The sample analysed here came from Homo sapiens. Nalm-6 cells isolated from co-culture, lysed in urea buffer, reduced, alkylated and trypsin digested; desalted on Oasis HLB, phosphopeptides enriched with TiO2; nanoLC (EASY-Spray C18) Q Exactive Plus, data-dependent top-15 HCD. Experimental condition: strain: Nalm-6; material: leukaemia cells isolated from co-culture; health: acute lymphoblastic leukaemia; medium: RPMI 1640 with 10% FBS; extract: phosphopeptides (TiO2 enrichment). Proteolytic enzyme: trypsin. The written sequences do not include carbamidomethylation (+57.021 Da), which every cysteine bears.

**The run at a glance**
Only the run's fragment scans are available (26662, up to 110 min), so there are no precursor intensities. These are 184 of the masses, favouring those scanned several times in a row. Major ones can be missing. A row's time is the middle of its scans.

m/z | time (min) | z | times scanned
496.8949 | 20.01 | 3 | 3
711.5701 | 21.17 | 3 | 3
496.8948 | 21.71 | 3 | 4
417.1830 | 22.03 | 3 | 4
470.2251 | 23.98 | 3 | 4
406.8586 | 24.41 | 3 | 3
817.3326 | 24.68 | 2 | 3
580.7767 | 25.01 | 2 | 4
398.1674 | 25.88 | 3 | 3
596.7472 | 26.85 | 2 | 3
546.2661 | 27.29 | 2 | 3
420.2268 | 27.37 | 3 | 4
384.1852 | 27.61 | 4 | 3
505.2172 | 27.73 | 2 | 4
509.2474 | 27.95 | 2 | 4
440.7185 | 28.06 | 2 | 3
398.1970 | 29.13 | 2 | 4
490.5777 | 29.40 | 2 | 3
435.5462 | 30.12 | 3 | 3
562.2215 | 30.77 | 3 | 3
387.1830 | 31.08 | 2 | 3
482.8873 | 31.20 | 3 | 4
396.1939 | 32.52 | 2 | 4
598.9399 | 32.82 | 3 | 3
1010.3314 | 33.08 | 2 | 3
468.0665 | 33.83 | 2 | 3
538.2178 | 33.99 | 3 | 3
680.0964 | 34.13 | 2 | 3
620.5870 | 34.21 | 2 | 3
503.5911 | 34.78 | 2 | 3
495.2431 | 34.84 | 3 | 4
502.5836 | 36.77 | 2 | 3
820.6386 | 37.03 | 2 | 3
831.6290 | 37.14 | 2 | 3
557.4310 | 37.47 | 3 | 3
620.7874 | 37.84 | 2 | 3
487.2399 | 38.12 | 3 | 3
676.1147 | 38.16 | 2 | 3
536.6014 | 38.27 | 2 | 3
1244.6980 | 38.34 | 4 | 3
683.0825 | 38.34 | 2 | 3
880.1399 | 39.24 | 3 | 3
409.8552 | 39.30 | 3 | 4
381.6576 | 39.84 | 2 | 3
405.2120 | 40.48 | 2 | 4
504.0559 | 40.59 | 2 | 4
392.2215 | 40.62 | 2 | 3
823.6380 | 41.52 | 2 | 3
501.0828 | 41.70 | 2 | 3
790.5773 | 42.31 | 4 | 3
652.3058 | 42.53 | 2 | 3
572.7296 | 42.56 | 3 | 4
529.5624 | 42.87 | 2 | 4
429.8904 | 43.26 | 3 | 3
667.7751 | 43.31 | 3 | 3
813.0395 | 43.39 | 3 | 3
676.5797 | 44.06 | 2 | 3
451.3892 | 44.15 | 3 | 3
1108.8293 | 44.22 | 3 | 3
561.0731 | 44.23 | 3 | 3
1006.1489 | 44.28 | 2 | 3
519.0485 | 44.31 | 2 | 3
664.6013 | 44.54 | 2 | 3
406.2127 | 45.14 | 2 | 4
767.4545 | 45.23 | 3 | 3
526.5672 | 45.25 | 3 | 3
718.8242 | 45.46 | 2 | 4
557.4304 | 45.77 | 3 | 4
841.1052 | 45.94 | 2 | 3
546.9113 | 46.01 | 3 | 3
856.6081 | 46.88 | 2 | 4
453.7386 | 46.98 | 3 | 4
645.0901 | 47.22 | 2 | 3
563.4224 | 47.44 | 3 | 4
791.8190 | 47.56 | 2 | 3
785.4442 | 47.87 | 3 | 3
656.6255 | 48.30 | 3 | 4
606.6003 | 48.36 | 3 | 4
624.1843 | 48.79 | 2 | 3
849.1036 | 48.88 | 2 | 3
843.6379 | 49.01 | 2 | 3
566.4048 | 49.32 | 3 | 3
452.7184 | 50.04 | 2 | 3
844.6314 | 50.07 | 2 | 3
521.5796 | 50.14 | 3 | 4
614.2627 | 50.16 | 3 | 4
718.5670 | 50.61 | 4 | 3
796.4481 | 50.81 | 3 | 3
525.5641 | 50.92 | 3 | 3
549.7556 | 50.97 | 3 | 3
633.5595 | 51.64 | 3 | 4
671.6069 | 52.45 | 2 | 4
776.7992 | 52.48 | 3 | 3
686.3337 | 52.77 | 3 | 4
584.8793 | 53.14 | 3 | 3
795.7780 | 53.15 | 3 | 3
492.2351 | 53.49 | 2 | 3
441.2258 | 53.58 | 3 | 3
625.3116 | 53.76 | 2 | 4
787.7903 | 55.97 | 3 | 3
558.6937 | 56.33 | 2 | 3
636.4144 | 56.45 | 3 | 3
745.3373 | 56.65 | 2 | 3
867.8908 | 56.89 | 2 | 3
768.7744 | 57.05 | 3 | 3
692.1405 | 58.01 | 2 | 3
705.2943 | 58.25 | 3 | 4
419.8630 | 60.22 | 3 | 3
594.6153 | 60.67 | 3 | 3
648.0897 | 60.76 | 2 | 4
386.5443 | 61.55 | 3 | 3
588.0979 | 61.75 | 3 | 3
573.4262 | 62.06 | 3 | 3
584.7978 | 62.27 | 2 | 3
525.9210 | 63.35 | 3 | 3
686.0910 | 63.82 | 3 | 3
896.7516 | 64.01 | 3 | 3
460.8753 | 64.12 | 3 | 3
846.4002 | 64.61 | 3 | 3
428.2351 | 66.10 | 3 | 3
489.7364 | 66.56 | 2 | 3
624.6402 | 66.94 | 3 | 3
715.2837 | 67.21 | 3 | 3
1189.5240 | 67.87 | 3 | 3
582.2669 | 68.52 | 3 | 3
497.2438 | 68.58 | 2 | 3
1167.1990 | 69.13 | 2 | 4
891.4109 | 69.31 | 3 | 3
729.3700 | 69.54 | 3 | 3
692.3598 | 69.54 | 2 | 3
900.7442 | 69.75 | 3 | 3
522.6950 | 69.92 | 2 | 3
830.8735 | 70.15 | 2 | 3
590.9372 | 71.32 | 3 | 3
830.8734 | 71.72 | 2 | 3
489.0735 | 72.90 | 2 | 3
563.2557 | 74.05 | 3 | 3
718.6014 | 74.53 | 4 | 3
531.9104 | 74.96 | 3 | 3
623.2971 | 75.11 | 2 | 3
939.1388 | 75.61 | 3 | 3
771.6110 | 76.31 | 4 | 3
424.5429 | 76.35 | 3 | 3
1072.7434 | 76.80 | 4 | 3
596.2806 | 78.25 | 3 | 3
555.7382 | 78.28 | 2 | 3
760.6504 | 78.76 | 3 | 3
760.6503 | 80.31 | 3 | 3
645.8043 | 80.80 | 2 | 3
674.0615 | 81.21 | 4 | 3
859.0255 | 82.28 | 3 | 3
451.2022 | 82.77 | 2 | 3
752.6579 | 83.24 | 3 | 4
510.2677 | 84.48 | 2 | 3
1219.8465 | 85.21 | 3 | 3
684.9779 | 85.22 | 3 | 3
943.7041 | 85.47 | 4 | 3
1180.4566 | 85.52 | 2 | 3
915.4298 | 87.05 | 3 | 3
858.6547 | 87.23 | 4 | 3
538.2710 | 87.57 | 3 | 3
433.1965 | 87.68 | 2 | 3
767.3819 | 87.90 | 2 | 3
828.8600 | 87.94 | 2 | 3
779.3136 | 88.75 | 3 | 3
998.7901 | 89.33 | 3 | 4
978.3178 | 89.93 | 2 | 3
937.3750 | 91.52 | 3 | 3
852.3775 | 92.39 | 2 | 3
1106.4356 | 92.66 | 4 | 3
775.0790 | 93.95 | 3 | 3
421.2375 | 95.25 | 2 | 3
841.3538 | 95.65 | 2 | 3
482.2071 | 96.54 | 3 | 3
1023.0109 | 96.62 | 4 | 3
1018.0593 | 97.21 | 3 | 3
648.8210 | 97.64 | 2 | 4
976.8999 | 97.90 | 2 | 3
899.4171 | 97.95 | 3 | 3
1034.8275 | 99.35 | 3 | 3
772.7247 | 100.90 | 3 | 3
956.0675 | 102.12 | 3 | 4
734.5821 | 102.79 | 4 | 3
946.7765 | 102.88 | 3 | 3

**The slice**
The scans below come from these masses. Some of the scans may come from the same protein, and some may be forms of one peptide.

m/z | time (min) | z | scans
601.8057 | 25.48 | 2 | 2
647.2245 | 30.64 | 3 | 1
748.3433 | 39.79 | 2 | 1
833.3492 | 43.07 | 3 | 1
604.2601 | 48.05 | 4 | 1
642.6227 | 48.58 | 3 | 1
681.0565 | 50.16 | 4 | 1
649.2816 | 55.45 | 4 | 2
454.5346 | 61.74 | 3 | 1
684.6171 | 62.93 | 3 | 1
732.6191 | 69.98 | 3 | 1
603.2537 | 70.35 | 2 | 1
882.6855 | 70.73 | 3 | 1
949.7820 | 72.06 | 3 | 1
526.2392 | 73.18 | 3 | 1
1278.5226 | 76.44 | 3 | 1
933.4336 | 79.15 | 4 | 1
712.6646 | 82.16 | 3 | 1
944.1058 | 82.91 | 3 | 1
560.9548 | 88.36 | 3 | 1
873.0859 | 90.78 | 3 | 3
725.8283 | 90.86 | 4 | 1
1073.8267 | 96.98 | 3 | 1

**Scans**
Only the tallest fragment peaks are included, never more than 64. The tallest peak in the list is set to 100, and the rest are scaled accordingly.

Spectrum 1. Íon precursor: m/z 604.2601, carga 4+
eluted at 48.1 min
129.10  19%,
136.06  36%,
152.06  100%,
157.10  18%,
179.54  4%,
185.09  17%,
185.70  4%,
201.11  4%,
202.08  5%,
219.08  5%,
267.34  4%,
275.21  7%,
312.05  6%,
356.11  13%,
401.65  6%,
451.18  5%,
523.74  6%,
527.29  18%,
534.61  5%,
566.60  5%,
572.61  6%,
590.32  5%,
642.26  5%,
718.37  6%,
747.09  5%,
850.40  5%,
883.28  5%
Best candidate: SPMSTNSSVHTGS[Phospho]DVEQDAEKK (0.10) / SPMS[Phospho]TNSSVHTGSDVEQDAEKK (0.10) / SPMSTNS[Phospho]SVHTGSDVEQDAEKK (0.10) / SPMSTNSS[Phospho]VHTGSDVEQDAEKK (0.10)
Peak annotations, taking the likeliest candidate:
129.10  19% = y1-H2O,
136.06  36% = unknown,
152.06  100% = unknown,
157.10  18% = a2,
179.54  4% = unknown,
185.09  17% = b2,
185.70  4% = unknown,
201.11  4% = unknown,
202.08  5% = unknown,
219.08  5% = unknown,
267.34  4% = unknown,
275.21  7% = y2,
312.05  6% = unknown,
356.11  13% = unknown,
401.65  6% = unknown,
451.18  5% = unknown,
523.74  6% = unknown,
527.29  18% = unknown,
534.61  5% = unknown,
566.60  5% = unknown,
572.61  6% = unknown,
590.32  5% = y5,
642.26  5% = unknown,
718.37  6% = y6,
747.09  5% = unknown,
850.40  5% = unknown,
883.28  5% = unknown

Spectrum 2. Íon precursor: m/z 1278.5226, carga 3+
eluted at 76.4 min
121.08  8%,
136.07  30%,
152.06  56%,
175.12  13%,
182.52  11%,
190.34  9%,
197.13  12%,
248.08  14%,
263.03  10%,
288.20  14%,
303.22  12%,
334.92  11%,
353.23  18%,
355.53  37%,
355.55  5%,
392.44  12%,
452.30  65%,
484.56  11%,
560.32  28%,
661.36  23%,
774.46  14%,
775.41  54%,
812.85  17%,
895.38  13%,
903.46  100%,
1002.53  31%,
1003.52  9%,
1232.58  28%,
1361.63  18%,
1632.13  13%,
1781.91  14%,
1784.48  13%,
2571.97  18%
Best candidate: VPVRPPQQYS[Phospho]DDEDDYEDDEEDDVQNTNSALR (0.80) / VPVRPPQQYSDDEDDY[Phospho]EDDEEDDVQNTNSALR (0.05)
Peak annotations, taking the likeliest candidate:
121.08  8% = unknown,
136.07  30% = unknown,
152.06  56% = unknown,
175.12  13% = y1,
182.52  11% = unknown,
190.34  9% = unknown,
197.13  12% = b2,
248.08  14% = unknown,
263.03  10% = unknown,
288.20  14% = y2,
303.22  12% = unknown,
334.92  11% = unknown,
353.23  18% = internal PVR,
355.53  37% = unknown,
355.55  5% = unknown,
392.44  12% = unknown,
452.30  65% = b4,
484.56  11% = unknown,
560.32  28% = y5,
661.36  23% = y6,
774.46  14% = b7,
775.41  54% = y7,
812.85  17% = unknown,
895.38  13% = unknown,
903.46  100% = y8,
1002.53  31% = y9,
1003.52  9% = unknown,
1232.58  28% = b10,
1361.63  18% = y12,
1632.13  13% = unknown,
1781.91  14% = unknown,
1784.48  13% = unknown,
2571.97  18% = unknown

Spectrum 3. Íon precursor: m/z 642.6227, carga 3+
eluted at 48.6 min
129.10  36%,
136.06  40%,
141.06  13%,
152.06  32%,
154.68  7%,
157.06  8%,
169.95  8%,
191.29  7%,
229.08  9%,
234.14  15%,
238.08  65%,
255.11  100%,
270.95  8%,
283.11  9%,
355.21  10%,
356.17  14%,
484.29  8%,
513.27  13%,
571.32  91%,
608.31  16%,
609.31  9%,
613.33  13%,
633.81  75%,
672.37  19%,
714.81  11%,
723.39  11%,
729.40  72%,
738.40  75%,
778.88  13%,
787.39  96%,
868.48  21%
Best candidate: S[Phospho]ANPTRPSS[Phospho]PVTSHISK (0.75) / S[Phospho]ANPTRPS[Phospho]SPVTSHISK (0.20)
Peak annotations, taking the likeliest candidate:
129.10  36% = y1-H2O,
136.06  40% = unknown,
141.06  13% = b2-H3PO4,
152.06  32% = unknown,
154.68  7% = unknown,
157.06  8% = unknown,
169.95  8% = unknown,
191.29  7% = unknown,
229.08  9% = unknown,
234.14  15% = y2,
238.08  65% = unknown,
255.11  100% = b3-H3PO4,
270.95  8% = unknown,
283.11  9% = unknown,
355.21  10% = internal PTR,
356.17  14% = unknown,
484.29  8% = y4,
513.27  13% = unknown,
571.32  91% = y5,
608.31  16% = unknown,
609.31  9% = b6-H3PO4,
613.33  13% = unknown,
633.81  75% = unknown,
672.37  19% = y6,
714.81  11% = unknown,
723.39  11% = unknown,
729.40  72% = unknown,
738.40  75% = y14-H3PO4 2+,
778.88  13% = y14-NH3 2+,
787.39  96% = y14 2+,
868.48  21% = y8

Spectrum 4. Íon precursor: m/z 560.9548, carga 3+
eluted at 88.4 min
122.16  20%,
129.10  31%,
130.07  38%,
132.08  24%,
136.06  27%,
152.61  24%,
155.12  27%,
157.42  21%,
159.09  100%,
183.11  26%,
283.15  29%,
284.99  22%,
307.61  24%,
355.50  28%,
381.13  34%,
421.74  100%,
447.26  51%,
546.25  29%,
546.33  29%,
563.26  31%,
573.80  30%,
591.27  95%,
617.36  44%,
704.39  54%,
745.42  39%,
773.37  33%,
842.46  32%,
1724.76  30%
Best candidate: RGS[Phospho]PLLSWSAVAQTK (0.90)
Peak annotations:
122.16  20% = unknown,
129.10  31% = y1-H2O,
130.07  38% = unknown,
132.08  24% = unknown,
136.06  27% = unknown,
152.61  24% = unknown,
155.12  27% = unknown,
157.42  21% = unknown,
159.09  100% = immonium W,
183.11  26% = unknown,
283.15  29% = b3-H3PO4,
284.99  22% = unknown,
307.61  24% = unknown,
355.50  28% = unknown,
381.13  34% = b3,
421.74  100% = unknown,
447.26  51% = y4,
546.25  29% = unknown,
546.33  29% = y5,
563.26  31% = unknown,
573.80  30% = unknown,
591.27  95% = b5,
617.36  44% = y6,
704.39  54% = y7,
745.42  39% = unknown,
773.37  33% = b7-H2O,
842.46  32% = unknown,
1724.76  30% = unknown

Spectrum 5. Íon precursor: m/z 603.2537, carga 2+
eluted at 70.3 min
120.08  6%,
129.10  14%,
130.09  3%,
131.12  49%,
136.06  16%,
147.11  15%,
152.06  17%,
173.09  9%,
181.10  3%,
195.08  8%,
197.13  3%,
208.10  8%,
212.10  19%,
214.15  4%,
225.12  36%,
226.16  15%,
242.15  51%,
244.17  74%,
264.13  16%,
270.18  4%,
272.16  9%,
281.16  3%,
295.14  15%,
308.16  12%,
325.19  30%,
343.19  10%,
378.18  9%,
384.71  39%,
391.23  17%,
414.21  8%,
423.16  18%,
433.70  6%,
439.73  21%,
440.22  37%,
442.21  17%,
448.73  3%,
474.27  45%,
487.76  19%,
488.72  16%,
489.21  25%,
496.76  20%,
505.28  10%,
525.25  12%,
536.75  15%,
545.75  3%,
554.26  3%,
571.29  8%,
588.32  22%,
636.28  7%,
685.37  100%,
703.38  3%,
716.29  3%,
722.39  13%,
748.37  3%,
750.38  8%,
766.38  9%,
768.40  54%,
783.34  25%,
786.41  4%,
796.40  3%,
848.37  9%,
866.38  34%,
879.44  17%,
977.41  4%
Best candidate: LQT[Phospho]PNT[Phospho]FPK (0.98)
Peak annotations:
120.08  6% = immonium F,
129.10  14% = y1-H2O,
130.09  3% = y1-NH3,
131.12  49% = unknown,
136.06  16% = unknown,
147.11  15% = y1,
152.06  17% = unknown,
173.09  9% = unknown,
181.10  3% = unknown,
195.08  8% = unknown,
197.13  3% = unknown,
208.10  8% = unknown,
212.10  19% = internal PN,
214.15  4% = a2,
225.12  36% = b2-NH3,
226.16  15% = y2-H2O,
242.15  51% = b2,
244.17  74% = y2,
264.13  16% = unknown,
270.18  4% = unknown,
272.16  9% = unknown,
281.16  3% = unknown,
295.14  15% = unknown,
308.16  12% = unknown,
325.19  30% = b3-H3PO4,
343.19  10% = y6-H3PO4 2+,
378.18  9% = unknown,
384.71  39% = unknown,
391.23  17% = y3,
414.21  8% = unknown,
423.16  18% = b3,
433.70  6% = y7-H3PO4 2+,
439.73  21% = unknown,
440.22  37% = unknown,
442.21  17% = unknown,
448.73  3% = unknown,
474.27  45% = y4-H3PO4,
487.76  19% = unknown,
488.72  16% = unknown,
489.21  25% = unknown,
496.76  20% = unknown,
505.28  10% = unknown,
525.25  12% = unknown,
536.75  15% = unknown,
545.75  3% = unknown,
554.26  3% = precursor-H3PO4 2+,
571.29  8% = unknown,
588.32  22% = y5-H3PO4,
636.28  7% = unknown,
685.37  100% = y6-H3PO4,
703.38  3% = unknown,
716.29  3% = unknown,
722.39  13% = unknown,
748.37  3% = unknown,
750.38  8% = unknown,
766.38  9% = unknown,
768.40  54% = unknown,
783.34  25% = y6,
786.41  4% = unknown,
796.40  3% = unknown,
848.37  9% = unknown,
866.38  34% = y7-H3PO4,
879.44  17% = unknown,
977.41  4% = unknown

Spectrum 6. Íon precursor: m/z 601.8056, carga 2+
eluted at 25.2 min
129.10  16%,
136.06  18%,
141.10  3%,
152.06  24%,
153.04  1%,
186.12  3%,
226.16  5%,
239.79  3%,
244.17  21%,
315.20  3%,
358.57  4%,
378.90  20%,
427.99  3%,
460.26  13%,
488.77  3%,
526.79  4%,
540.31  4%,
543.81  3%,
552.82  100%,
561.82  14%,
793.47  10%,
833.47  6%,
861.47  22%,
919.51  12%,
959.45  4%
Best candidate: GKGS[Phospho]PRPQAPK (0.99)
Peak annotations:
129.10  16% = y1-H2O,
136.06  18% = unknown,
141.10  3% = unknown,
152.06  24% = unknown,
153.04  1% = unknown,
186.12  3% = b2,
226.16  5% = y2-H2O,
239.79  3% = unknown,
244.17  21% = y2,
315.20  3% = y3,
358.57  4% = unknown,
378.90  20% = unknown,
427.99  3% = unknown,
460.26  13% = y9-H3PO4 2+,
488.77  3% = unknown,
526.79  4% = unknown,
540.31  4% = y5,
543.81  3% = unknown,
552.82  100% = precursor-H3PO4 2+,
561.82  14% = unknown,
793.47  10% = y7,
833.47  6% = unknown,
861.47  22% = b9-H3PO4,
919.51  12% = y9-H3PO4,
959.45  4% = b9

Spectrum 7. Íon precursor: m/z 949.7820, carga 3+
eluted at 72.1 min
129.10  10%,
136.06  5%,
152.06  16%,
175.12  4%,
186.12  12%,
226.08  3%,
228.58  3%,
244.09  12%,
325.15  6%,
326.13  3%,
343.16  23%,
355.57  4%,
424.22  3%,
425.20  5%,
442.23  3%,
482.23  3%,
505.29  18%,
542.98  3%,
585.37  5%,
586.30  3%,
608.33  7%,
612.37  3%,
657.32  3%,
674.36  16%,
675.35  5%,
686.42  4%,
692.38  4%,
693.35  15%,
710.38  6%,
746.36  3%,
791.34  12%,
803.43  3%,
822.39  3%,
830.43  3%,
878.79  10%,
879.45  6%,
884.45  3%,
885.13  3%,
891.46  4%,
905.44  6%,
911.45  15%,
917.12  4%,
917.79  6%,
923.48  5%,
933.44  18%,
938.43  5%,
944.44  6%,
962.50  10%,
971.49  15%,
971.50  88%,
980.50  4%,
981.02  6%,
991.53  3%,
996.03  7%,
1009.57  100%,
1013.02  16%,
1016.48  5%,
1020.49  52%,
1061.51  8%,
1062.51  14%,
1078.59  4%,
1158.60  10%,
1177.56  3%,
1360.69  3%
Best candidate: QDVVGKT[Phospho]PPSTTVGSHS[Phospho]PPETPVLTR (0.90)
Peak annotations:
129.10  10% = unknown,
136.06  5% = unknown,
152.06  16% = unknown,
175.12  4% = y1,
186.12  12% = y3-H2O 2+,
226.08  3% = b2-H2O,
228.58  3% = unknown,
244.09  12% = b2,
325.15  6% = b3-H2O,
326.13  3% = b3-NH3,
343.16  23% = b3,
355.57  4% = unknown,
424.22  3% = b4-H2O,
425.20  5% = b4-NH3,
442.23  3% = b4,
482.23  3% = b5-NH3,
505.29  18% = y9 2+,
542.98  3% = unknown,
585.37  5% = y5,
586.30  3% = unknown,
608.33  7% = y11-H3PO4 2+,
612.37  3% = unknown,
657.32  3% = y11 2+,
674.36  16% = unknown,
675.35  5% = b14-H3PO4 2+,
686.42  4% = y6,
692.38  4% = unknown,
693.35  15% = unknown,
710.38  6% = b7-H3PO4,
746.36  3% = unknown,
791.34  12% = b7-NH3,
803.43  3% = unknown,
822.39  3% = unknown,
830.43  3% = unknown,
878.79  10% = unknown,
879.45  6% = unknown,
884.45  3% = unknown,
885.13  3% = unknown,
891.46  4% = unknown,
905.44  6% = unknown,
911.45  15% = unknown,
917.12  4% = precursor-H3PO4 3+,
917.79  6% = unknown,
923.48  5% = unknown,
933.44  18% = unknown,
938.43  5% = unknown,
944.44  6% = unknown,
962.50  10% = unknown,
971.49  15% = unknown,
971.50  88% = y19-H3PO4 2+,
980.50  4% = unknown,
981.02  6% = unknown,
991.53  3% = b10-H3PO4,
996.03  7% = unknown,
1009.57  100% = y9,
1013.02  16% = unknown,
1016.48  5% = unknown,
1020.49  52% = y19 2+,
1061.51  8% = unknown,
1062.51  14% = unknown,
1078.59  4% = y10-H3PO4,
1158.60  10% = unknown,
1177.56  3% = unknown,
1360.69  3% = unknown

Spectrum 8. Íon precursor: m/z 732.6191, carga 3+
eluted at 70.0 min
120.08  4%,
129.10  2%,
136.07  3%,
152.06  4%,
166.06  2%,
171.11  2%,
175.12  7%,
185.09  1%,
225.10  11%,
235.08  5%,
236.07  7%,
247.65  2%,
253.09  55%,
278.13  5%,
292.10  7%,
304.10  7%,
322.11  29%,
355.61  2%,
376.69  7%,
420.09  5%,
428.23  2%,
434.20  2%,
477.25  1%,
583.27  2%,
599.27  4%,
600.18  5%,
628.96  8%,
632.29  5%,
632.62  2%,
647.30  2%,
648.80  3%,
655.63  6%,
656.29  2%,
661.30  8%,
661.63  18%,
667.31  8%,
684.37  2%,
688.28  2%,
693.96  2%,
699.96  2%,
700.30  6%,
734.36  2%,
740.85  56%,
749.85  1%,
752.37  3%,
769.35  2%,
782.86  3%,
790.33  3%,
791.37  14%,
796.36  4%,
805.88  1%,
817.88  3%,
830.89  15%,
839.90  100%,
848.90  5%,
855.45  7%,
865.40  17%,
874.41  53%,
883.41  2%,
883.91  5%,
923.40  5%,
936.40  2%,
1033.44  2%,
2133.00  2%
Best candidate: DHS[Phospho]PTPSVFNS[Phospho]DEERYR (0.99)
Peak annotations:
120.08  4% = immonium F,
129.10  2% = unknown,
136.07  3% = unknown,
152.06  4% = unknown,
166.06  2% = unknown,
171.11  2% = unknown,
175.12  7% = y1,
185.09  1% = internal PS,
225.10  11% = a2,
235.08  5% = b2-H2O,
236.07  7% = unknown,
247.65  2% = y3 2+,
253.09  55% = b2,
278.13  5% = unknown,
292.10  7% = unknown,
304.10  7% = unknown,
322.11  29% = b3-H3PO4,
355.61  2% = unknown,
376.69  7% = y5 2+,
420.09  5% = b3,
428.23  2% = unknown,
434.20  2% = y6 2+,
477.25  1% = y3-NH3,
583.27  2% = unknown,
599.27  4% = y9-H3PO4 2+,
600.18  5% = b5-H2O,
628.96  8% = unknown,
632.29  5% = unknown,
632.62  2% = unknown,
647.30  2% = unknown,
648.80  3% = y10-H3PO4 2+,
655.63  6% = unknown,
656.29  2% = unknown,
661.30  8% = unknown,
661.63  18% = unknown,
667.31  8% = unknown,
684.37  2% = unknown,
688.28  2% = unknown,
693.96  2% = unknown,
699.96  2% = precursor-H3PO4 3+,
700.30  6% = unknown,
734.36  2% = y5-H2O,
740.85  56% = y12-H3PO4 2+,
749.85  1% = unknown,
752.37  3% = y5,
769.35  2% = unknown,
782.86  3% = unknown,
790.33  3% = unknown,
791.37  14% = y13-H3PO4 2+,
796.36  4% = unknown,
805.88  1% = unknown,
817.88  3% = unknown,
830.89  15% = unknown,
839.90  100% = y14-H3PO4 2+,
848.90  5% = unknown,
855.45  7% = unknown,
865.40  17% = unknown,
874.41  53% = unknown,
883.41  2% = unknown,
883.91  5% = unknown,
923.40  5% = y15-H3PO4 2+,
936.40  2% = unknown,
1033.44  2% = unknown,
2133.00  2% = unknown

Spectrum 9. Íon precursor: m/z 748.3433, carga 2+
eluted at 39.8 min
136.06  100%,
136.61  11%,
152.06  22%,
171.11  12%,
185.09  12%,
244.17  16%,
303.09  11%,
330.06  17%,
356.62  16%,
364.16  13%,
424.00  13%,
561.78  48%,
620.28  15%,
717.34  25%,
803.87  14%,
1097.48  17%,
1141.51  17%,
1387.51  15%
Best candidate: VASPSQGQVGSSS[Phospho]PK (0.30) / VASPSQGQVGS[Phospho]SSPK (0.10) / VAS[Phospho]PSQGQVGSSSPK (0.05) / VASPSQGQVGSS[Phospho]SPK (0.05)
Peak annotations, taking the likeliest candidate:
136.06  100% = unknown,
136.61  11% = unknown,
152.06  22% = unknown,
171.11  12% = b2,
185.09  12% = unknown,
244.17  16% = y2,
303.09  11% = unknown,
330.06  17% = unknown,
356.62  16% = unknown,
364.16  13% = unknown,
424.00  13% = unknown,
561.78  48% = unknown,
620.28  15% = unknown,
717.34  25% = unknown,
803.87  14% = unknown,
1097.48  17% = unknown,
1141.51  17% = y11,
1387.51  15% = unknown

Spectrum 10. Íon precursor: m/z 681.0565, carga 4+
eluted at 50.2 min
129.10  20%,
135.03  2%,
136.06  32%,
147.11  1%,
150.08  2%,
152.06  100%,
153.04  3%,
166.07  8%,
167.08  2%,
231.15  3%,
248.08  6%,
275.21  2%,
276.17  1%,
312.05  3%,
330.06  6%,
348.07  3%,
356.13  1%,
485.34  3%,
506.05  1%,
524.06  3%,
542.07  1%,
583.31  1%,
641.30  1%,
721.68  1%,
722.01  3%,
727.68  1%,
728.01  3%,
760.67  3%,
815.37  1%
Best candidate: KFPS[Phospho]PPHSSNGHSPQDTSTS[Phospho]PIKK (0.25) / KFPSPPHSSNGHS[Phospho]PQDTSTS[Phospho]PIKK (0.20) / KFPS[Phospho]PPHSSNGHSPQDTS[Phospho]TSPIKK (0.05) / KFPS[Phospho]PPHSSNGHS[Phospho]PQDTSTSPIKK (0.05)
Peak annotations, taking the likeliest candidate:
129.10  20% = y1-H2O,
135.03  2% = unknown,
136.06  32% = unknown,
147.11  1% = y1,
150.08  2% = unknown,
152.06  100% = unknown,
153.04  3% = unknown,
166.07  8% = unknown,
167.08  2% = unknown,
231.15  3% = unknown,
248.08  6% = unknown,
275.21  2% = y2,
276.17  1% = b2,
312.05  3% = unknown,
330.06  6% = unknown,
348.07  3% = unknown,
356.13  1% = unknown,
485.34  3% = y4,
506.05  1% = unknown,
524.06  3% = unknown,
542.07  1% = unknown,
583.31  1% = unknown,
641.30  1% = y11 2+,
721.68  1% = unknown,
722.01  3% = unknown,
727.68  1% = unknown,
728.01  3% = y20 3+,
760.67  3% = unknown,
815.37  1% = unknown

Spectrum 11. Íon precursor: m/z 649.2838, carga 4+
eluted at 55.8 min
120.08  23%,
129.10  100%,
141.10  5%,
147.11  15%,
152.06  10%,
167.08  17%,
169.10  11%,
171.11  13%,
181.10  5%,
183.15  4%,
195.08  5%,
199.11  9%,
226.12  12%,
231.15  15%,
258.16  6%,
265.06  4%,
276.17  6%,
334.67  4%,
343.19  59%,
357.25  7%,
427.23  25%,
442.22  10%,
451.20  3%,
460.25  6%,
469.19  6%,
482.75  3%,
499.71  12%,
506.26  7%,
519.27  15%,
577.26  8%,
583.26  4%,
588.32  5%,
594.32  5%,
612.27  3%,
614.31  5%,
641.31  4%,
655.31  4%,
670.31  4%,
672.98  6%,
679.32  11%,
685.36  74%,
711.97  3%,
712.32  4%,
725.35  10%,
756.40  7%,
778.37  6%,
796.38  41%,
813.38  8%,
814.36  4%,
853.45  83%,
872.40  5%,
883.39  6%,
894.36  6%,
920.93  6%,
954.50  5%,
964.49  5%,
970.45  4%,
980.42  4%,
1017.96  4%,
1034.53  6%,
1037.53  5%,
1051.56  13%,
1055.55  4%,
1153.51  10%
Best candidate: KFPSPPHSSNGHS[Phospho]PQDTSTS[Phospho]PIK selected as M+1 (0.45) / KFPSPPHS[Phospho]SNGHSPQDTSTS[Phospho]PIK selected as M+1 (0.10) / KFPSPPHSS[Phospho]NGHSPQDTSTS[Phospho]PIK selected as M+1 (0.10) / KFPSPPHSSNGHS[Phospho]PQDTS[Phospho]TSPIK selected as M+1 (0.10)
Peak annotations, taking the likeliest candidate:
120.08  23% = immonium F,
129.10  100% = y1-H2O,
141.10  5% = unknown,
147.11  15% = y1,
152.06  10% = unknown,
167.08  17% = unknown,
169.10  11% = unknown,
171.11  13% = unknown,
181.10  5% = unknown,
183.15  4% = unknown,
195.08  5% = unknown,
199.11  9% = unknown,
226.12  12% = unknown,
231.15  15% = unknown,
258.16  6% = b2-H2O,
265.06  4% = unknown,
276.17  6% = b2,
334.67  4% = unknown,
343.19  59% = unknown,
357.25  7% = y3,
427.23  25% = unknown,
442.22  10% = unknown,
451.20  3% = unknown,
460.25  6% = b4,
469.19  6% = unknown,
482.75  3% = unknown,
499.71  12% = unknown,
506.26  7% = unknown,
519.27  15% = unknown,
577.26  8% = y10 2+,
583.26  4% = unknown,
588.32  5% = unknown,
594.32  5% = unknown,
612.27  3% = unknown,
614.31  5% = unknown,
641.31  4% = unknown,
655.31  4% = unknown,
670.31  4% = unknown,
672.98  6% = unknown,
679.32  11% = unknown,
685.36  74% = unknown,
711.97  3% = y19 3+,
712.32  4% = y6,
725.35  10% = unknown,
756.40  7% = unknown,
778.37  6% = unknown,
796.38  41% = unknown,
813.38  8% = y7,
814.36  4% = unknown,
853.45  83% = unknown,
872.40  5% = unknown,
883.39  6% = unknown,
894.36  6% = unknown,
920.93  6% = unknown,
954.50  5% = unknown,
964.49  5% = unknown,
970.45  4% = unknown,
980.42  4% = unknown,
1017.96  4% = unknown,
1034.53  6% = unknown,
1037.53  5% = unknown,
1051.56  13% = unknown,
1055.55  4% = y10-H3PO4,
1153.51  10% = y10

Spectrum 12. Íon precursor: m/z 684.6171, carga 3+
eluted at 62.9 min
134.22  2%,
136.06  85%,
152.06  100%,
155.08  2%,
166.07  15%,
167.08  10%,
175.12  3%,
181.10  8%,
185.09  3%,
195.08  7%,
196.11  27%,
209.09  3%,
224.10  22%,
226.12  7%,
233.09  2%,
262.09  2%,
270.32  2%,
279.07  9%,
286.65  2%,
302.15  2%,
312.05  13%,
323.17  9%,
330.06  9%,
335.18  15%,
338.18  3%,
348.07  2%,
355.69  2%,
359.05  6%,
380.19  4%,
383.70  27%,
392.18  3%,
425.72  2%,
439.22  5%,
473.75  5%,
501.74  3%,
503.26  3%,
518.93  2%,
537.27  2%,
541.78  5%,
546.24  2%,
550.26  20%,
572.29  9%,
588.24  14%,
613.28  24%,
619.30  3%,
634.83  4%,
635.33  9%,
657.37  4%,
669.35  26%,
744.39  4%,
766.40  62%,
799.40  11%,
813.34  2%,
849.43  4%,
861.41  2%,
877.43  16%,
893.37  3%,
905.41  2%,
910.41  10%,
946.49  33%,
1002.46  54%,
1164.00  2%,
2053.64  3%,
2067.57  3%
Best candidate: YS[Phospho]PSNGPPQPT[Phospho]PPPHYR (0.95) / YSPS[Phospho]NGPPQPT[Phospho]PPPHYR (0.05)
Peak annotations, taking the likeliest candidate:
134.22  2% = unknown,
136.06  85% = unknown,
152.06  100% = unknown,
155.08  2% = unknown,
166.07  15% = unknown,
167.08  10% = unknown,
175.12  3% = y1,
181.10  8% = unknown,
185.09  3% = unknown,
195.08  7% = unknown,
196.11  27% = unknown,
209.09  3% = unknown,
224.10  22% = unknown,
226.12  7% = unknown,
233.09  2% = b2-H3PO4,
262.09  2% = unknown,
270.32  2% = unknown,
279.07  9% = unknown,
286.65  2% = y4 2+,
302.15  2% = unknown,
312.05  13% = unknown,
323.17  9% = internal PPQ,
330.06  9% = unknown,
335.18  15% = y5 2+,
338.18  3% = y2,
348.07  2% = unknown,
355.69  2% = unknown,
359.05  6% = unknown,
380.19  4% = internal GPPQ,
383.70  27% = y6 2+,
392.18  3% = unknown,
425.72  2% = unknown,
439.22  5% = unknown,
473.75  5% = y8-H3PO4 2+,
501.74  3% = unknown,
503.26  3% = unknown,
518.93  2% = unknown,
537.27  2% = unknown,
541.78  5% = unknown,
546.24  2% = unknown,
550.26  20% = internal PSNGPP,
572.29  9% = y4,
588.24  14% = b6-H3PO4,
613.28  24% = unknown,
619.30  3% = unknown,
634.83  4% = y11-H3PO4 2+,
635.33  9% = unknown,
657.37  4% = unknown,
669.35  26% = y5,
744.39  4% = unknown,
766.40  62% = y6,
799.40  11% = unknown,
813.34  2% = unknown,
849.43  4% = y7-H3PO4,
861.41  2% = unknown,
877.43  16% = unknown,
893.37  3% = unknown,
905.41  2% = unknown,
910.41  10% = b9-H3PO4,
946.49  33% = y8-H3PO4,
1002.46  54% = unknown,
1164.00  2% = unknown,
2053.64  3% = unknown,
2067.57  3% = unknown

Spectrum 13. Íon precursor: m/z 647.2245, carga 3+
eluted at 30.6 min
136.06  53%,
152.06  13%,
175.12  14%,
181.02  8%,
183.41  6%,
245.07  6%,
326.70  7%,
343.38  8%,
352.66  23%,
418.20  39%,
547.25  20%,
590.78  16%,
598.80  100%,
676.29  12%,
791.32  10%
Best candidate: KGS[Phospho]GS[Phospho]EQEGEDEEGGER (0.90)
Peak annotations:
136.06  53% = unknown,
152.06  13% = unknown,
175.12  14% = y1,
181.02  8% = unknown,
183.41  6% = unknown,
245.07  6% = unknown,
326.70  7% = unknown,
343.38  8% = unknown,
352.66  23% = unknown,
418.20  39% = y4,
547.25  20% = y5,
590.78  16% = unknown,
598.80  100% = unknown,
676.29  12% = y6,
791.32  10% = y7

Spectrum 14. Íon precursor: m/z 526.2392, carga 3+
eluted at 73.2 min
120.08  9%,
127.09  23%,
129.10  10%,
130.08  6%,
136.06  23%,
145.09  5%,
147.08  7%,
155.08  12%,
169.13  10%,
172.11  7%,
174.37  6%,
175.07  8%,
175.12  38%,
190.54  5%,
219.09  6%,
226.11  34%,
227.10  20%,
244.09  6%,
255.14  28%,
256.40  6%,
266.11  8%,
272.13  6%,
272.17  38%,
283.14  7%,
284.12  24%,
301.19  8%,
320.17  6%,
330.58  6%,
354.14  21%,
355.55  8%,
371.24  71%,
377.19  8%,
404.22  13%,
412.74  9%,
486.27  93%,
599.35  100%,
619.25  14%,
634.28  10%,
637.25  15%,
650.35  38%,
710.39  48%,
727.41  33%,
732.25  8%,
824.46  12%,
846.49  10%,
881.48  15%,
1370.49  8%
Best candidate: SSS[Phospho]AGPEGPQLDVPR (0.85) / SS[Phospho]SAGPEGPQLDVPR (0.10) / S[Phospho]SSAGPEGPQLDVPR (0.05)
Peak annotations, taking the likeliest candidate:
120.08  9% = unknown,
127.09  23% = internal GP-CO,
129.10  10% = unknown,
130.08  6% = unknown,
136.06  23% = unknown,
145.09  5% = unknown,
147.08  7% = a2,
155.08  12% = internal GP,
169.13  10% = unknown,
172.11  7% = unknown,
174.37  6% = unknown,
175.07  8% = b2,
175.12  38% = y1,
190.54  5% = unknown,
219.09  6% = unknown,
226.11  34% = unknown,
227.10  20% = internal PE,
244.09  6% = b3-H3PO4,
255.14  28% = y2-NH3,
256.40  6% = unknown,
266.11  8% = internal GPE-H2O,
272.13  6% = unknown,
272.17  38% = y2,
283.14  7% = internal GPQ,
284.12  24% = internal GPE,
301.19  8% = unknown,
320.17  6% = unknown,
330.58  6% = unknown,
354.14  21% = unknown,
355.55  8% = unknown,
371.24  71% = y3,
377.19  8% = unknown,
404.22  13% = y7-NH3 2+,
412.74  9% = y7 2+,
486.27  93% = y4,
599.35  100% = y5,
619.25  14% = unknown,
634.28  10% = unknown,
637.25  15% = unknown,
650.35  38% = internal PQLDVP,
710.39  48% = y6-NH3,
727.41  33% = y6,
732.25  8% = unknown,
824.46  12% = y7,
846.49  10% = unknown,
881.48  15% = y8,
1370.49  8% = unknown

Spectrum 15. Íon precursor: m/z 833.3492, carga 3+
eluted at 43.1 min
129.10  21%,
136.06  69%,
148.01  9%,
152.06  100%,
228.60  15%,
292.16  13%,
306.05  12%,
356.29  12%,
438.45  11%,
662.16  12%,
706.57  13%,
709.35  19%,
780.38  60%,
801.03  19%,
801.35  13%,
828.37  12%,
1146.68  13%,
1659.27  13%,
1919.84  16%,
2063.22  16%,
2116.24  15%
Best candidate: KYS[Phospho]ISSDNSDTTDSHATSTSASR (0.10) / KYSISS[Phospho]DNSDTTDSHATSTSASR (0.10) / KYSIS[Phospho]SDNSDTTDSHATSTSASR (0.10) / KYSISSDNS[Phospho]DTTDSHATSTSASR (0.10)
Peak annotations, taking the likeliest candidate:
129.10  21% = unknown,
136.06  69% = unknown,
148.01  9% = unknown,
152.06  100% = unknown,
228.60  15% = unknown,
292.16  13% = b2,
306.05  12% = unknown,
356.29  12% = unknown,
438.45  11% = unknown,
662.16  12% = unknown,
706.57  13% = unknown,
709.35  19% = y7,
780.38  60% = y8,
801.03  19% = unknown,
801.35  13% = unknown,
828.37  12% = unknown,
1146.68  13% = unknown,
1659.27  13% = unknown,
1919.84  16% = unknown,
2063.22  16% = unknown,
2116.24  15% = unknown

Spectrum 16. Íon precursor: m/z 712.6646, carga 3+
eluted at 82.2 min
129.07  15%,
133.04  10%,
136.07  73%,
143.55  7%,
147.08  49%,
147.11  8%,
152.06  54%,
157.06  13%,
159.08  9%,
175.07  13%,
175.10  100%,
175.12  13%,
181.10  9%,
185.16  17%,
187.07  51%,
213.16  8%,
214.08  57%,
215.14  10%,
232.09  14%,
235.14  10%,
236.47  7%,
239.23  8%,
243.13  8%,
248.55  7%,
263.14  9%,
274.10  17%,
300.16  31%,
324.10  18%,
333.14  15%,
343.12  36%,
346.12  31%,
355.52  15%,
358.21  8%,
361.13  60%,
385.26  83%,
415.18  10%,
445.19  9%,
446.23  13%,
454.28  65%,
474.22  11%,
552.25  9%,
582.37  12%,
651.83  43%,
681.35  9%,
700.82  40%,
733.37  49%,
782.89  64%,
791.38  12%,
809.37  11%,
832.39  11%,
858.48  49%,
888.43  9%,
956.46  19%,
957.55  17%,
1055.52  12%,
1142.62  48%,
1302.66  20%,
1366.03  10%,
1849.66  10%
Best candidate: SSGEIVYCGQVFEKS[Phospho]PLR (0.99)
Peak annotations:
129.07  15% = unknown,
133.04  10% = immonium C(cam),
136.07  73% = unknown,
143.55  7% = unknown,
147.08  49% = a2,
147.11  8% = unknown,
152.06  54% = unknown,
157.06  13% = b2-H2O,
159.08  9% = internal GE-CO,
175.07  13% = b2,
175.10  100% = unknown,
175.12  13% = y1,
181.10  9% = unknown,
185.16  17% = internal IV-CO,
187.07  51% = internal GE,
213.16  8% = internal IV,
214.08  57% = b3-H2O,
215.14  10% = internal EI-CO,
232.09  14% = b3,
235.14  10% = internal VY-CO,
236.47  7% = unknown,
239.23  8% = unknown,
243.13  8% = internal EI,
248.55  7% = unknown,
263.14  9% = internal VY,
274.10  17% = internal SGE,
300.16  31% = internal GEI,
324.10  18% = internal YC,
333.14  15% = a4,
343.12  36% = b4-H2O,
346.12  31% = internal CGQ,
355.52  15% = unknown,
358.21  8% = unknown,
361.13  60% = b4,
385.26  83% = y3,
415.18  10% = unknown,
445.19  9% = internal CGQV,
446.23  13% = a5,
454.28  65% = y4-H3PO4,
474.22  11% = b5,
552.25  9% = y4,
582.37  12% = y5-H3PO4,
651.83  43% = y11-H3PO4 2+,
681.35  9% = unknown,
700.82  40% = y11 2+,
733.37  49% = y12-H3PO4 2+,
782.89  64% = y13-H3PO4 2+,
791.38  12% = y6-H2O,
809.37  11% = unknown,
832.39  11% = unknown,
858.48  49% = y7-H3PO4,
888.43  9% = y14 2+,
956.46  19% = y7,
957.55  17% = y8-H3PO4,
1055.52  12% = y8,
1142.62  48% = y10-H3PO4,
1302.66  20% = y11-H3PO4,
1366.03  10% = unknown,
1849.66  10% = unknown

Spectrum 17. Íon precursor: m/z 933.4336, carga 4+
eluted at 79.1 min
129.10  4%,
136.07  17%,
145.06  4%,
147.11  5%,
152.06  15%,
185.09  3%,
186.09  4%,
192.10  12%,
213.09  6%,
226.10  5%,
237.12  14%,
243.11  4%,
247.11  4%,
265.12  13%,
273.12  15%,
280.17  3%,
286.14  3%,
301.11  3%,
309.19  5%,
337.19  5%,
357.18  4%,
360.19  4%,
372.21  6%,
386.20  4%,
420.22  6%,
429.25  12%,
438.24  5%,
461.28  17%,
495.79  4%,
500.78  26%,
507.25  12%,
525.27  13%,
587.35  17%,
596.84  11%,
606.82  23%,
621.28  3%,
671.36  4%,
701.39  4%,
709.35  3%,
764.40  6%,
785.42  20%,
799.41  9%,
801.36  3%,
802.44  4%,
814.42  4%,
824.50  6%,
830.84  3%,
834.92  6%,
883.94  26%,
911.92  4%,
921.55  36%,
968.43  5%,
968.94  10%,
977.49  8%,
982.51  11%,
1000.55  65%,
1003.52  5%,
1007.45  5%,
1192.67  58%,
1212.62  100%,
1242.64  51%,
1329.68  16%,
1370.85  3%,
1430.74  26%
Best candidate: no reliable match

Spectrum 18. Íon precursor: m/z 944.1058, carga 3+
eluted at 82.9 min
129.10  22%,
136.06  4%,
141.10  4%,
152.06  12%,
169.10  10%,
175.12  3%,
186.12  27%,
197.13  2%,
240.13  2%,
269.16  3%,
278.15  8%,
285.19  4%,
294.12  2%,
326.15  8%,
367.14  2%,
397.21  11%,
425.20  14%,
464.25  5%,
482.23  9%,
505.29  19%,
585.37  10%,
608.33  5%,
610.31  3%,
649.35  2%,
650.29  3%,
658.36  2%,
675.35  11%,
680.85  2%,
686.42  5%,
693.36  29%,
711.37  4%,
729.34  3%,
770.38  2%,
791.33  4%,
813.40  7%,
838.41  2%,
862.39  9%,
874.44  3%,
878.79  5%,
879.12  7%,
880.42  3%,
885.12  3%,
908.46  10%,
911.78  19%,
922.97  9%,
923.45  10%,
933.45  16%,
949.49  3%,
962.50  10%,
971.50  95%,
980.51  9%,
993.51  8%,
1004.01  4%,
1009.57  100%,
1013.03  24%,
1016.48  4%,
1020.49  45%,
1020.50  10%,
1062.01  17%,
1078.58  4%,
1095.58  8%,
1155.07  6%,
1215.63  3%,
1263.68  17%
Against scan 7, the neutral mass is about 17.03 Da lighter. Recurring here: that scan's y1, y5, y6, y9, y9 2+ and y19 2+. Shifted by that mass: scan 7's b4 to 425.20.
Best candidate: [Gln->pyro-Glu]-QDVVGKT[Phospho]PPSTTVGSHS[Phospho]PPETPVLTR (0.98)
Peak annotations:
129.10  22% = unknown,
136.06  4% = unknown,
141.10  4% = unknown,
152.06  12% = unknown,
169.10  10% = unknown,
175.12  3% = y1,
186.12  27% = y3-H2O 2+,
197.13  2% = internal PV,
240.13  2% = unknown,
269.16  3% = unknown,
278.15  8% = unknown,
285.19  4% = internal VGK,
294.12  2% = unknown,
326.15  8% = unknown,
367.14  2% = internal GKT[Phospho],
397.21  11% = a4,
425.20  14% = b4,
464.25  5% = unknown,
482.23  9% = b5,
505.29  19% = y9 2+,
585.37  10% = y5,
608.33  5% = y11-H3PO4 2+,
610.31  3% = b6,
649.35  2% = unknown,
650.29  3% = unknown,
658.36  2% = unknown,
675.35  11% = unknown,
680.85  2% = unknown,
686.42  5% = y6,
693.36  29% = b7-H3PO4,
711.37  4% = unknown,
729.34  3% = y13 2+,
770.38  2% = unknown,
791.33  4% = b7,
813.40  7% = unknown,
838.41  2% = unknown,
862.39  9% = b17-H3PO4 2+,
874.44  3% = y17-H3PO4 2+,
878.79  5% = unknown,
879.12  7% = unknown,
880.42  3% = unknown,
885.12  3% = unknown,
908.46  10% = unknown,
911.78  19% = unknown,
922.97  9% = y18-H3PO4 2+,
923.45  10% = y17 2+,
933.45  16% = unknown,
949.49  3% = unknown,
962.50  10% = unknown,
971.50  95% = y19-H3PO4 2+,
980.51  9% = unknown,
993.51  8% = unknown,
1004.01  4% = unknown,
1009.57  100% = y9,
1013.03  24% = unknown,
1016.48  4% = unknown,
1020.49  45% = y19 2+,
1020.50  10% = unknown,
1062.01  17% = y20-H3PO4 2+,
1078.58  4% = y10-H3PO4,
1095.58  8% = unknown,
1155.07  6% = unknown,
1215.63  3% = unknown,
1263.68  17% = unknown

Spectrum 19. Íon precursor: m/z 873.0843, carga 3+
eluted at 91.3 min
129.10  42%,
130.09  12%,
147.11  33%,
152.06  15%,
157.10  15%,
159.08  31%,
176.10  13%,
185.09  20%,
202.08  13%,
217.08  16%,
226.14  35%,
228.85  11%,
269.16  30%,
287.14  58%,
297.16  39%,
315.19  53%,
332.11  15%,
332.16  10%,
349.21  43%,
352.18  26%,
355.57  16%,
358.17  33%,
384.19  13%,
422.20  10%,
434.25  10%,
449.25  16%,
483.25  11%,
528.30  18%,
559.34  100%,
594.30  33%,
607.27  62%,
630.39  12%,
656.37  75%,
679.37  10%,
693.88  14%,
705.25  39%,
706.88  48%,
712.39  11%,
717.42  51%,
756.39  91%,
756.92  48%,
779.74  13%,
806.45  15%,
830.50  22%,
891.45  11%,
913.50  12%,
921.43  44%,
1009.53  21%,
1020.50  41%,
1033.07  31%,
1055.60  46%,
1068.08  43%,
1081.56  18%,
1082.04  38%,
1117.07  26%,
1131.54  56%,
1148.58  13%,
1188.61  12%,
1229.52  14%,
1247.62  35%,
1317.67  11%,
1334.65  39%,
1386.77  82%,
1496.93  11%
Best candidate: TGQAGSLS[Phospho]GS[Phospho]PKPFSPQLSAPITTK (0.70) / TGQAGS[Phospho]LSGS[Phospho]PKPFSPQLSAPITTK (0.15) / TGQAGS[Phospho]LS[Phospho]GSPKPFSPQLSAPITTK (0.10)
Peak annotations, taking the likeliest candidate:
129.10  42% = y1-H2O,
130.09  12% = y1-NH3,
147.11  33% = y1,
152.06  15% = unknown,
157.10  15% = unknown,
159.08  31% = b2,
176.10  13% = unknown,
185.09  20% = unknown,
202.08  13% = unknown,
217.08  16% = unknown,
226.14  35% = unknown,
228.85  11% = unknown,
269.16  30% = unknown,
287.14  58% = b3,
297.16  39% = unknown,
315.19  53% = unknown,
332.11  15% = unknown,
332.16  10% = internal PFS,
349.21  43% = y3,
352.18  26% = unknown,
355.57  16% = unknown,
358.17  33% = b4,
384.19  13% = unknown,
422.20  10% = unknown,
434.25  10% = unknown,
449.25  16% = unknown,
483.25  11% = unknown,
528.30  18% = unknown,
559.34  100% = y5,
594.30  33% = unknown,
607.27  62% = unknown,
630.39  12% = y6,
656.37  75% = unknown,
679.37  10% = unknown,
693.88  14% = y13 2+,
705.25  39% = unknown,
706.88  48% = unknown,
712.39  11% = unknown,
717.42  51% = y7,
756.39  91% = unknown,
756.92  48% = unknown,
779.74  13% = unknown,
806.45  15% = y15 2+,
830.50  22% = y8,
891.45  11% = unknown,
913.50  12% = unknown,
921.43  44% = unknown,
1009.53  21% = y19-H3PO4 2+,
1020.50  41% = unknown,
1033.07  31% = unknown,
1055.60  46% = y10,
1068.08  43% = unknown,
1081.56  18% = y21-H3PO4 2+,
1082.04  38% = unknown,
1117.07  26% = y22-H3PO4 2+,
1131.54  56% = unknown,
1148.58  13% = unknown,
1188.61  12% = unknown,
1229.52  14% = unknown,
1247.62  35% = unknown,
1317.67  11% = unknown,
1334.65  39% = unknown,
1386.77  82% = y13,
1496.93  11% = unknown

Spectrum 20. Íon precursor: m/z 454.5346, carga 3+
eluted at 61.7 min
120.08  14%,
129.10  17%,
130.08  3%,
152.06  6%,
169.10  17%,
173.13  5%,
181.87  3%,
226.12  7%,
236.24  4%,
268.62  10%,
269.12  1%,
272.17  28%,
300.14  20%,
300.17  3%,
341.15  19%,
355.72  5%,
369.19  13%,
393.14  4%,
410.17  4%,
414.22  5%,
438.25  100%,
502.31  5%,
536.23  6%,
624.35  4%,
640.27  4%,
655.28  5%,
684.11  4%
Best candidate: PAMPQDSVPS[Phospho]PR (0.80)
Peak annotations:
120.08  14% = unknown,
129.10  17% = unknown,
130.08  3% = unknown,
152.06  6% = unknown,
169.10  17% = b2,
173.13  5% = unknown,
181.87  3% = unknown,
226.12  7% = internal PQ,
236.24  4% = unknown,
268.62  10% = y4 2+,
269.12  1% = unknown,
272.17  28% = y2,
300.14  20% = b3,
300.17  3% = unknown,
341.15  19% = internal PQD,
355.72  5% = unknown,
369.19  13% = unknown,
393.14  4% = unknown,
410.17  4% = y7-H2O 2+,
414.22  5% = unknown,
438.25  100% = y4-H3PO4,
502.31  5% = unknown,
536.23  6% = y4,
624.35  4% = y6-H3PO4,
640.27  4% = b6,
655.28  5% = unknown,
684.11  4% = unknown

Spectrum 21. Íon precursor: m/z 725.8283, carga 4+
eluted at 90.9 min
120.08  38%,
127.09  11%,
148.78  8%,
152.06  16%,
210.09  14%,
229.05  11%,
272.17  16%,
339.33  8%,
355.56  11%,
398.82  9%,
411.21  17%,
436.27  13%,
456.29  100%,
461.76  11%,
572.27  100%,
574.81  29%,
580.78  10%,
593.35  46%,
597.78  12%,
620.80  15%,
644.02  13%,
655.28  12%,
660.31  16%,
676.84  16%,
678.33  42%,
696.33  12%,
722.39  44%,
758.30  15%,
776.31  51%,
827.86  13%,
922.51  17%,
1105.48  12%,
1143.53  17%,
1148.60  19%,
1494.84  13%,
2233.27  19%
Best candidate: RGS[Phospho]QPST[Phospho]PRLS[Phospho]PTFPESIEHPLAR (0.70) / RGS[Phospho]QPS[Phospho]TPRLS[Phospho]PTFPESIEHPLAR (0.10)
Peak annotations, taking the likeliest candidate:
120.08  38% = immonium F,
127.09  11% = unknown,
148.78  8% = unknown,
152.06  16% = unknown,
210.09  14% = unknown,
229.05  11% = unknown,
272.17  16% = unknown,
339.33  8% = unknown,
355.56  11% = unknown,
398.82  9% = unknown,
411.21  17% = b4-H3PO4,
436.27  13% = unknown,
456.29  100% = y4,
461.76  11% = y8 2+,
572.27  100% = internal PTFPE,
574.81  29% = y10 2+,
580.78  10% = unknown,
593.35  46% = y5,
597.78  12% = unknown,
620.80  15% = unknown,
644.02  13% = unknown,
655.28  12% = b11-H3PO4 2+,
660.31  16% = unknown,
676.84  16% = unknown,
678.33  42% = unknown,
696.33  12% = unknown,
722.39  44% = y6,
758.30  15% = unknown,
776.31  51% = b7-H3PO4,
827.86  13% = b14-H3PO4 2+,
922.51  17% = y8,
1105.48  12% = b19-H3PO4 2+,
1143.53  17% = unknown,
1148.60  19% = y10,
1494.84  13% = unknown,
2233.27  19% = unknown

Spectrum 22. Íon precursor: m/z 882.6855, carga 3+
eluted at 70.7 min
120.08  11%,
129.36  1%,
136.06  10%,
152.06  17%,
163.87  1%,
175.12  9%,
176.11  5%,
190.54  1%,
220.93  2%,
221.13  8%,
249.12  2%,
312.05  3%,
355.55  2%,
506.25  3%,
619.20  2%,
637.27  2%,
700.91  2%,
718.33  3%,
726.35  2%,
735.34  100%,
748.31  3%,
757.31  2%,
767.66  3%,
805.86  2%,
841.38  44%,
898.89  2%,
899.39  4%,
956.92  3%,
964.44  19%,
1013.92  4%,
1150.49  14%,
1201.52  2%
Best candidate: FTGS[Phospho]FDDDPDPHRDPYGEEVDR (0.90)
Peak annotations:
120.08  11% = immonium F,
129.36  1% = unknown,
136.06  10% = unknown,
152.06  17% = unknown,
163.87  1% = unknown,
175.12  9% = y1,
176.11  5% = unknown,
190.54  1% = unknown,
220.93  2% = unknown,
221.13  8% = a2,
249.12  2% = b2,
312.05  3% = unknown,
355.55  2% = unknown,
506.25  3% = internal DPHR,
619.20  2% = unknown,
637.27  2% = b6-H3PO4,
700.91  2% = unknown,
718.33  3% = internal PDPHRD,
726.35  2% = unknown,
735.34  100% = y12 2+,
748.31  3% = unknown,
757.31  2% = unknown,
767.66  3% = unknown,
805.86  2% = unknown,
841.38  44% = y14 2+,
898.89  2% = y15 2+,
899.39  4% = y15 2+ iso1,
956.92  3% = unknown,
964.44  19% = y8,
1013.92  4% = y17 2+,
1150.49  14% = y20-H3PO4 2+,
1201.52  2% = unknown

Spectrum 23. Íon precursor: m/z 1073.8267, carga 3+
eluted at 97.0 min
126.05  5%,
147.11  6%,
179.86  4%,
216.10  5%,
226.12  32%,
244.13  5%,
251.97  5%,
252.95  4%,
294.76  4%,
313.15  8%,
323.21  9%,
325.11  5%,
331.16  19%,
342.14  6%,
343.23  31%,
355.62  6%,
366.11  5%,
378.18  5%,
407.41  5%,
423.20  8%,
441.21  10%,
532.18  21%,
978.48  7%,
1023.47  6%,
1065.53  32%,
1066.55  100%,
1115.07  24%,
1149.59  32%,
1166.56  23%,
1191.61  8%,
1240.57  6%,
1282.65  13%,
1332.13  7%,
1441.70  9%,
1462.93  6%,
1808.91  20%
Best candidate: GSVSQPST[Phospho]PS[Phospho]PPKPTGIFQTSANSSFEPVK (0.80) / GSVSQPS[Phospho]TPS[Phospho]PPKPTGIFQTSANSSFEPVK (0.05)
Peak annotations, taking the likeliest candidate:
126.05  5% = unknown,
147.11  6% = y1,
179.86  4% = unknown,
216.10  5% = internal SQ,
226.12  32% = b3-H2O,
244.13  5% = b3,
251.97  5% = unknown,
252.95  4% = unknown,
294.76  4% = unknown,
313.15  8% = b4-H2O,
323.21  9% = internal PPK,
325.11  5% = unknown,
331.16  19% = b4,
342.14  6% = unknown,
343.23  31% = y3,
355.62  6% = unknown,
366.11  5% = internal PST[Phospho],
378.18  5% = unknown,
407.41  5% = unknown,
423.20  8% = unknown,
441.21  10% = b5-H2O,
532.18  21% = unknown,
978.48  7% = y9,
1023.47  6% = unknown,
1065.53  32% = y10,
1066.55  100% = y20 2+,
1115.07  24% = unknown,
1149.59  32% = y22-H3PO4 2+,
1166.56  23% = y11,
1191.61  8% = unknown,
1240.57  6% = unknown,
1282.65  13% = unknown,
1332.13  7% = y25-H3PO4 2+,
1441.70  9% = y13,
1462.93  6% = unknown,
1808.91  20% = unknown

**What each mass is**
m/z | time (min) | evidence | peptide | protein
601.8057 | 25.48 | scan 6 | GKGS[Phospho]PRPQAPK | NOLC1
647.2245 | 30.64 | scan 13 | KGS[Phospho]GS[Phospho]EQEGEDEEGGER | CTR9
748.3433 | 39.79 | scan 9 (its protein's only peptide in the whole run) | VASPSQGQVGSSS[Phospho]PK (only a guess) | PKP4, if the peptide is right (rests on one peptide)
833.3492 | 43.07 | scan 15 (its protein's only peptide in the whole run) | KYS[Phospho]ISSDNSDTTDSHATSTSASR (only a guess) | JADE2, if the peptide is right (rests on one peptide)
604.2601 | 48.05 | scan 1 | SPMSTNSSVHTGS[Phospho]DVEQDAEKK (only a guess) | ZMYND8, if the peptide is right
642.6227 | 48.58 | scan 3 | S[Phospho]ANPTRPSS[Phospho]PVTSHISK (site uncertain) | BAP1
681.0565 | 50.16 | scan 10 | KFPS[Phospho]PPHSSNGHSPQDTSTS[Phospho]PIKK (only a guess) | ZMYND8, if the peptide is right
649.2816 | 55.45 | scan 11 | KFPSPPHSSNGHS[Phospho]PQDTSTS[Phospho]PIK selected as M+1 (only a guess) | ZMYND8, if the peptide is right
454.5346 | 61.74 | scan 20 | PAMPQDSVPS[Phospho]PR (uncertain) | ACLY, if the peptide is right
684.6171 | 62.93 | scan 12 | YS[Phospho]PSNGPPQPT[Phospho]PPPHYR (site uncertain) | CBFA2T3
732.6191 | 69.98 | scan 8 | DHS[Phospho]PTPSVFNS[Phospho]DEERYR | FIP1L1
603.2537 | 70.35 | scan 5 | LQT[Phospho]PNT[Phospho]FPK | NOLC1
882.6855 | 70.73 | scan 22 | FTGS[Phospho]FDDDPDPHRDPYGEEVDR | SEC16A
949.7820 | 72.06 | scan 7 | QDVVGKT[Phospho]PPSTTVGSHS[Phospho]PPETPVLTR | ZMYND8
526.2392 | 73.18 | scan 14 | SSS[Phospho]AGPEGPQLDVPR (site uncertain) | CBFA2T3
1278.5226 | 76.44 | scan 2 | VPVRPPQQYS[Phospho]DDEDDYEDDEEDDVQNTNSALR (site uncertain) | BAP1
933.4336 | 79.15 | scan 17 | unassigned | -
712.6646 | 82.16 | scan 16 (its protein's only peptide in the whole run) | SSGEIVYCGQVFEKS[Phospho]PLR | RPL18A (rests on one peptide)
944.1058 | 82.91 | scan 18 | [Gln->pyro-Glu]-QDVVGKT[Phospho]PPSTTVGSHS[Phospho]PPETPVLTR | ZMYND8
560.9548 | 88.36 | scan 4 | RGS[Phospho]PLLSWSAVAQTK | BAHCC1
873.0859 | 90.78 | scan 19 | TGQAGSLS[Phospho]GS[Phospho]PKPFSPQLSAPITTK (site uncertain) | ZMYND8
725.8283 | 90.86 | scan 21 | RGS[Phospho]QPST[Phospho]PRLS[Phospho]PTFPESIEHPLAR (uncertain) | MEX3C, if the peptide is right
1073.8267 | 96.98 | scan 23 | GSVSQPST[Phospho]PS[Phospho]PPKPTGIFQTSANSSFEPVK (site uncertain) | SEC16A

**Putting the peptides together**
- Scans 2 and 3: 2 peptides of Ubiquitin carboxyl-terminal hydrolase BAP1 (BAP1, Q92560). These scans cover residues 386-417 and 513-529 of its 729 residues.
- Scans 5 and 6: 2 peptides of Nucleolar and coiled-body phosphoprotein 1 (NOLC1, Q14978). These scans cover residues 535-545 and 605-613 of its 699 residues.
- Scans 7, 18 and 19: 2 peptides of MYND-type zinc finger-containing chromatin reader ZMYND8 (ZMYND8, Q9ULU4). These scans cover residues 481-505 and 740-765 of its 1186 residues. Scans 1, 10 and 11 may belong here too.
- Scans 12 and 14: 2 peptides of Protein CBFA2T3 (CBFA2T3, O75081). These scans cover residues 327-343 and 457-471 of its 653 residues.
- Scans 22 and 23: 2 peptides of Protein transport protein Sec16A (SEC16A, O15027). These scans cover residues 586-615 and 1324-1345 of its 2357 residues.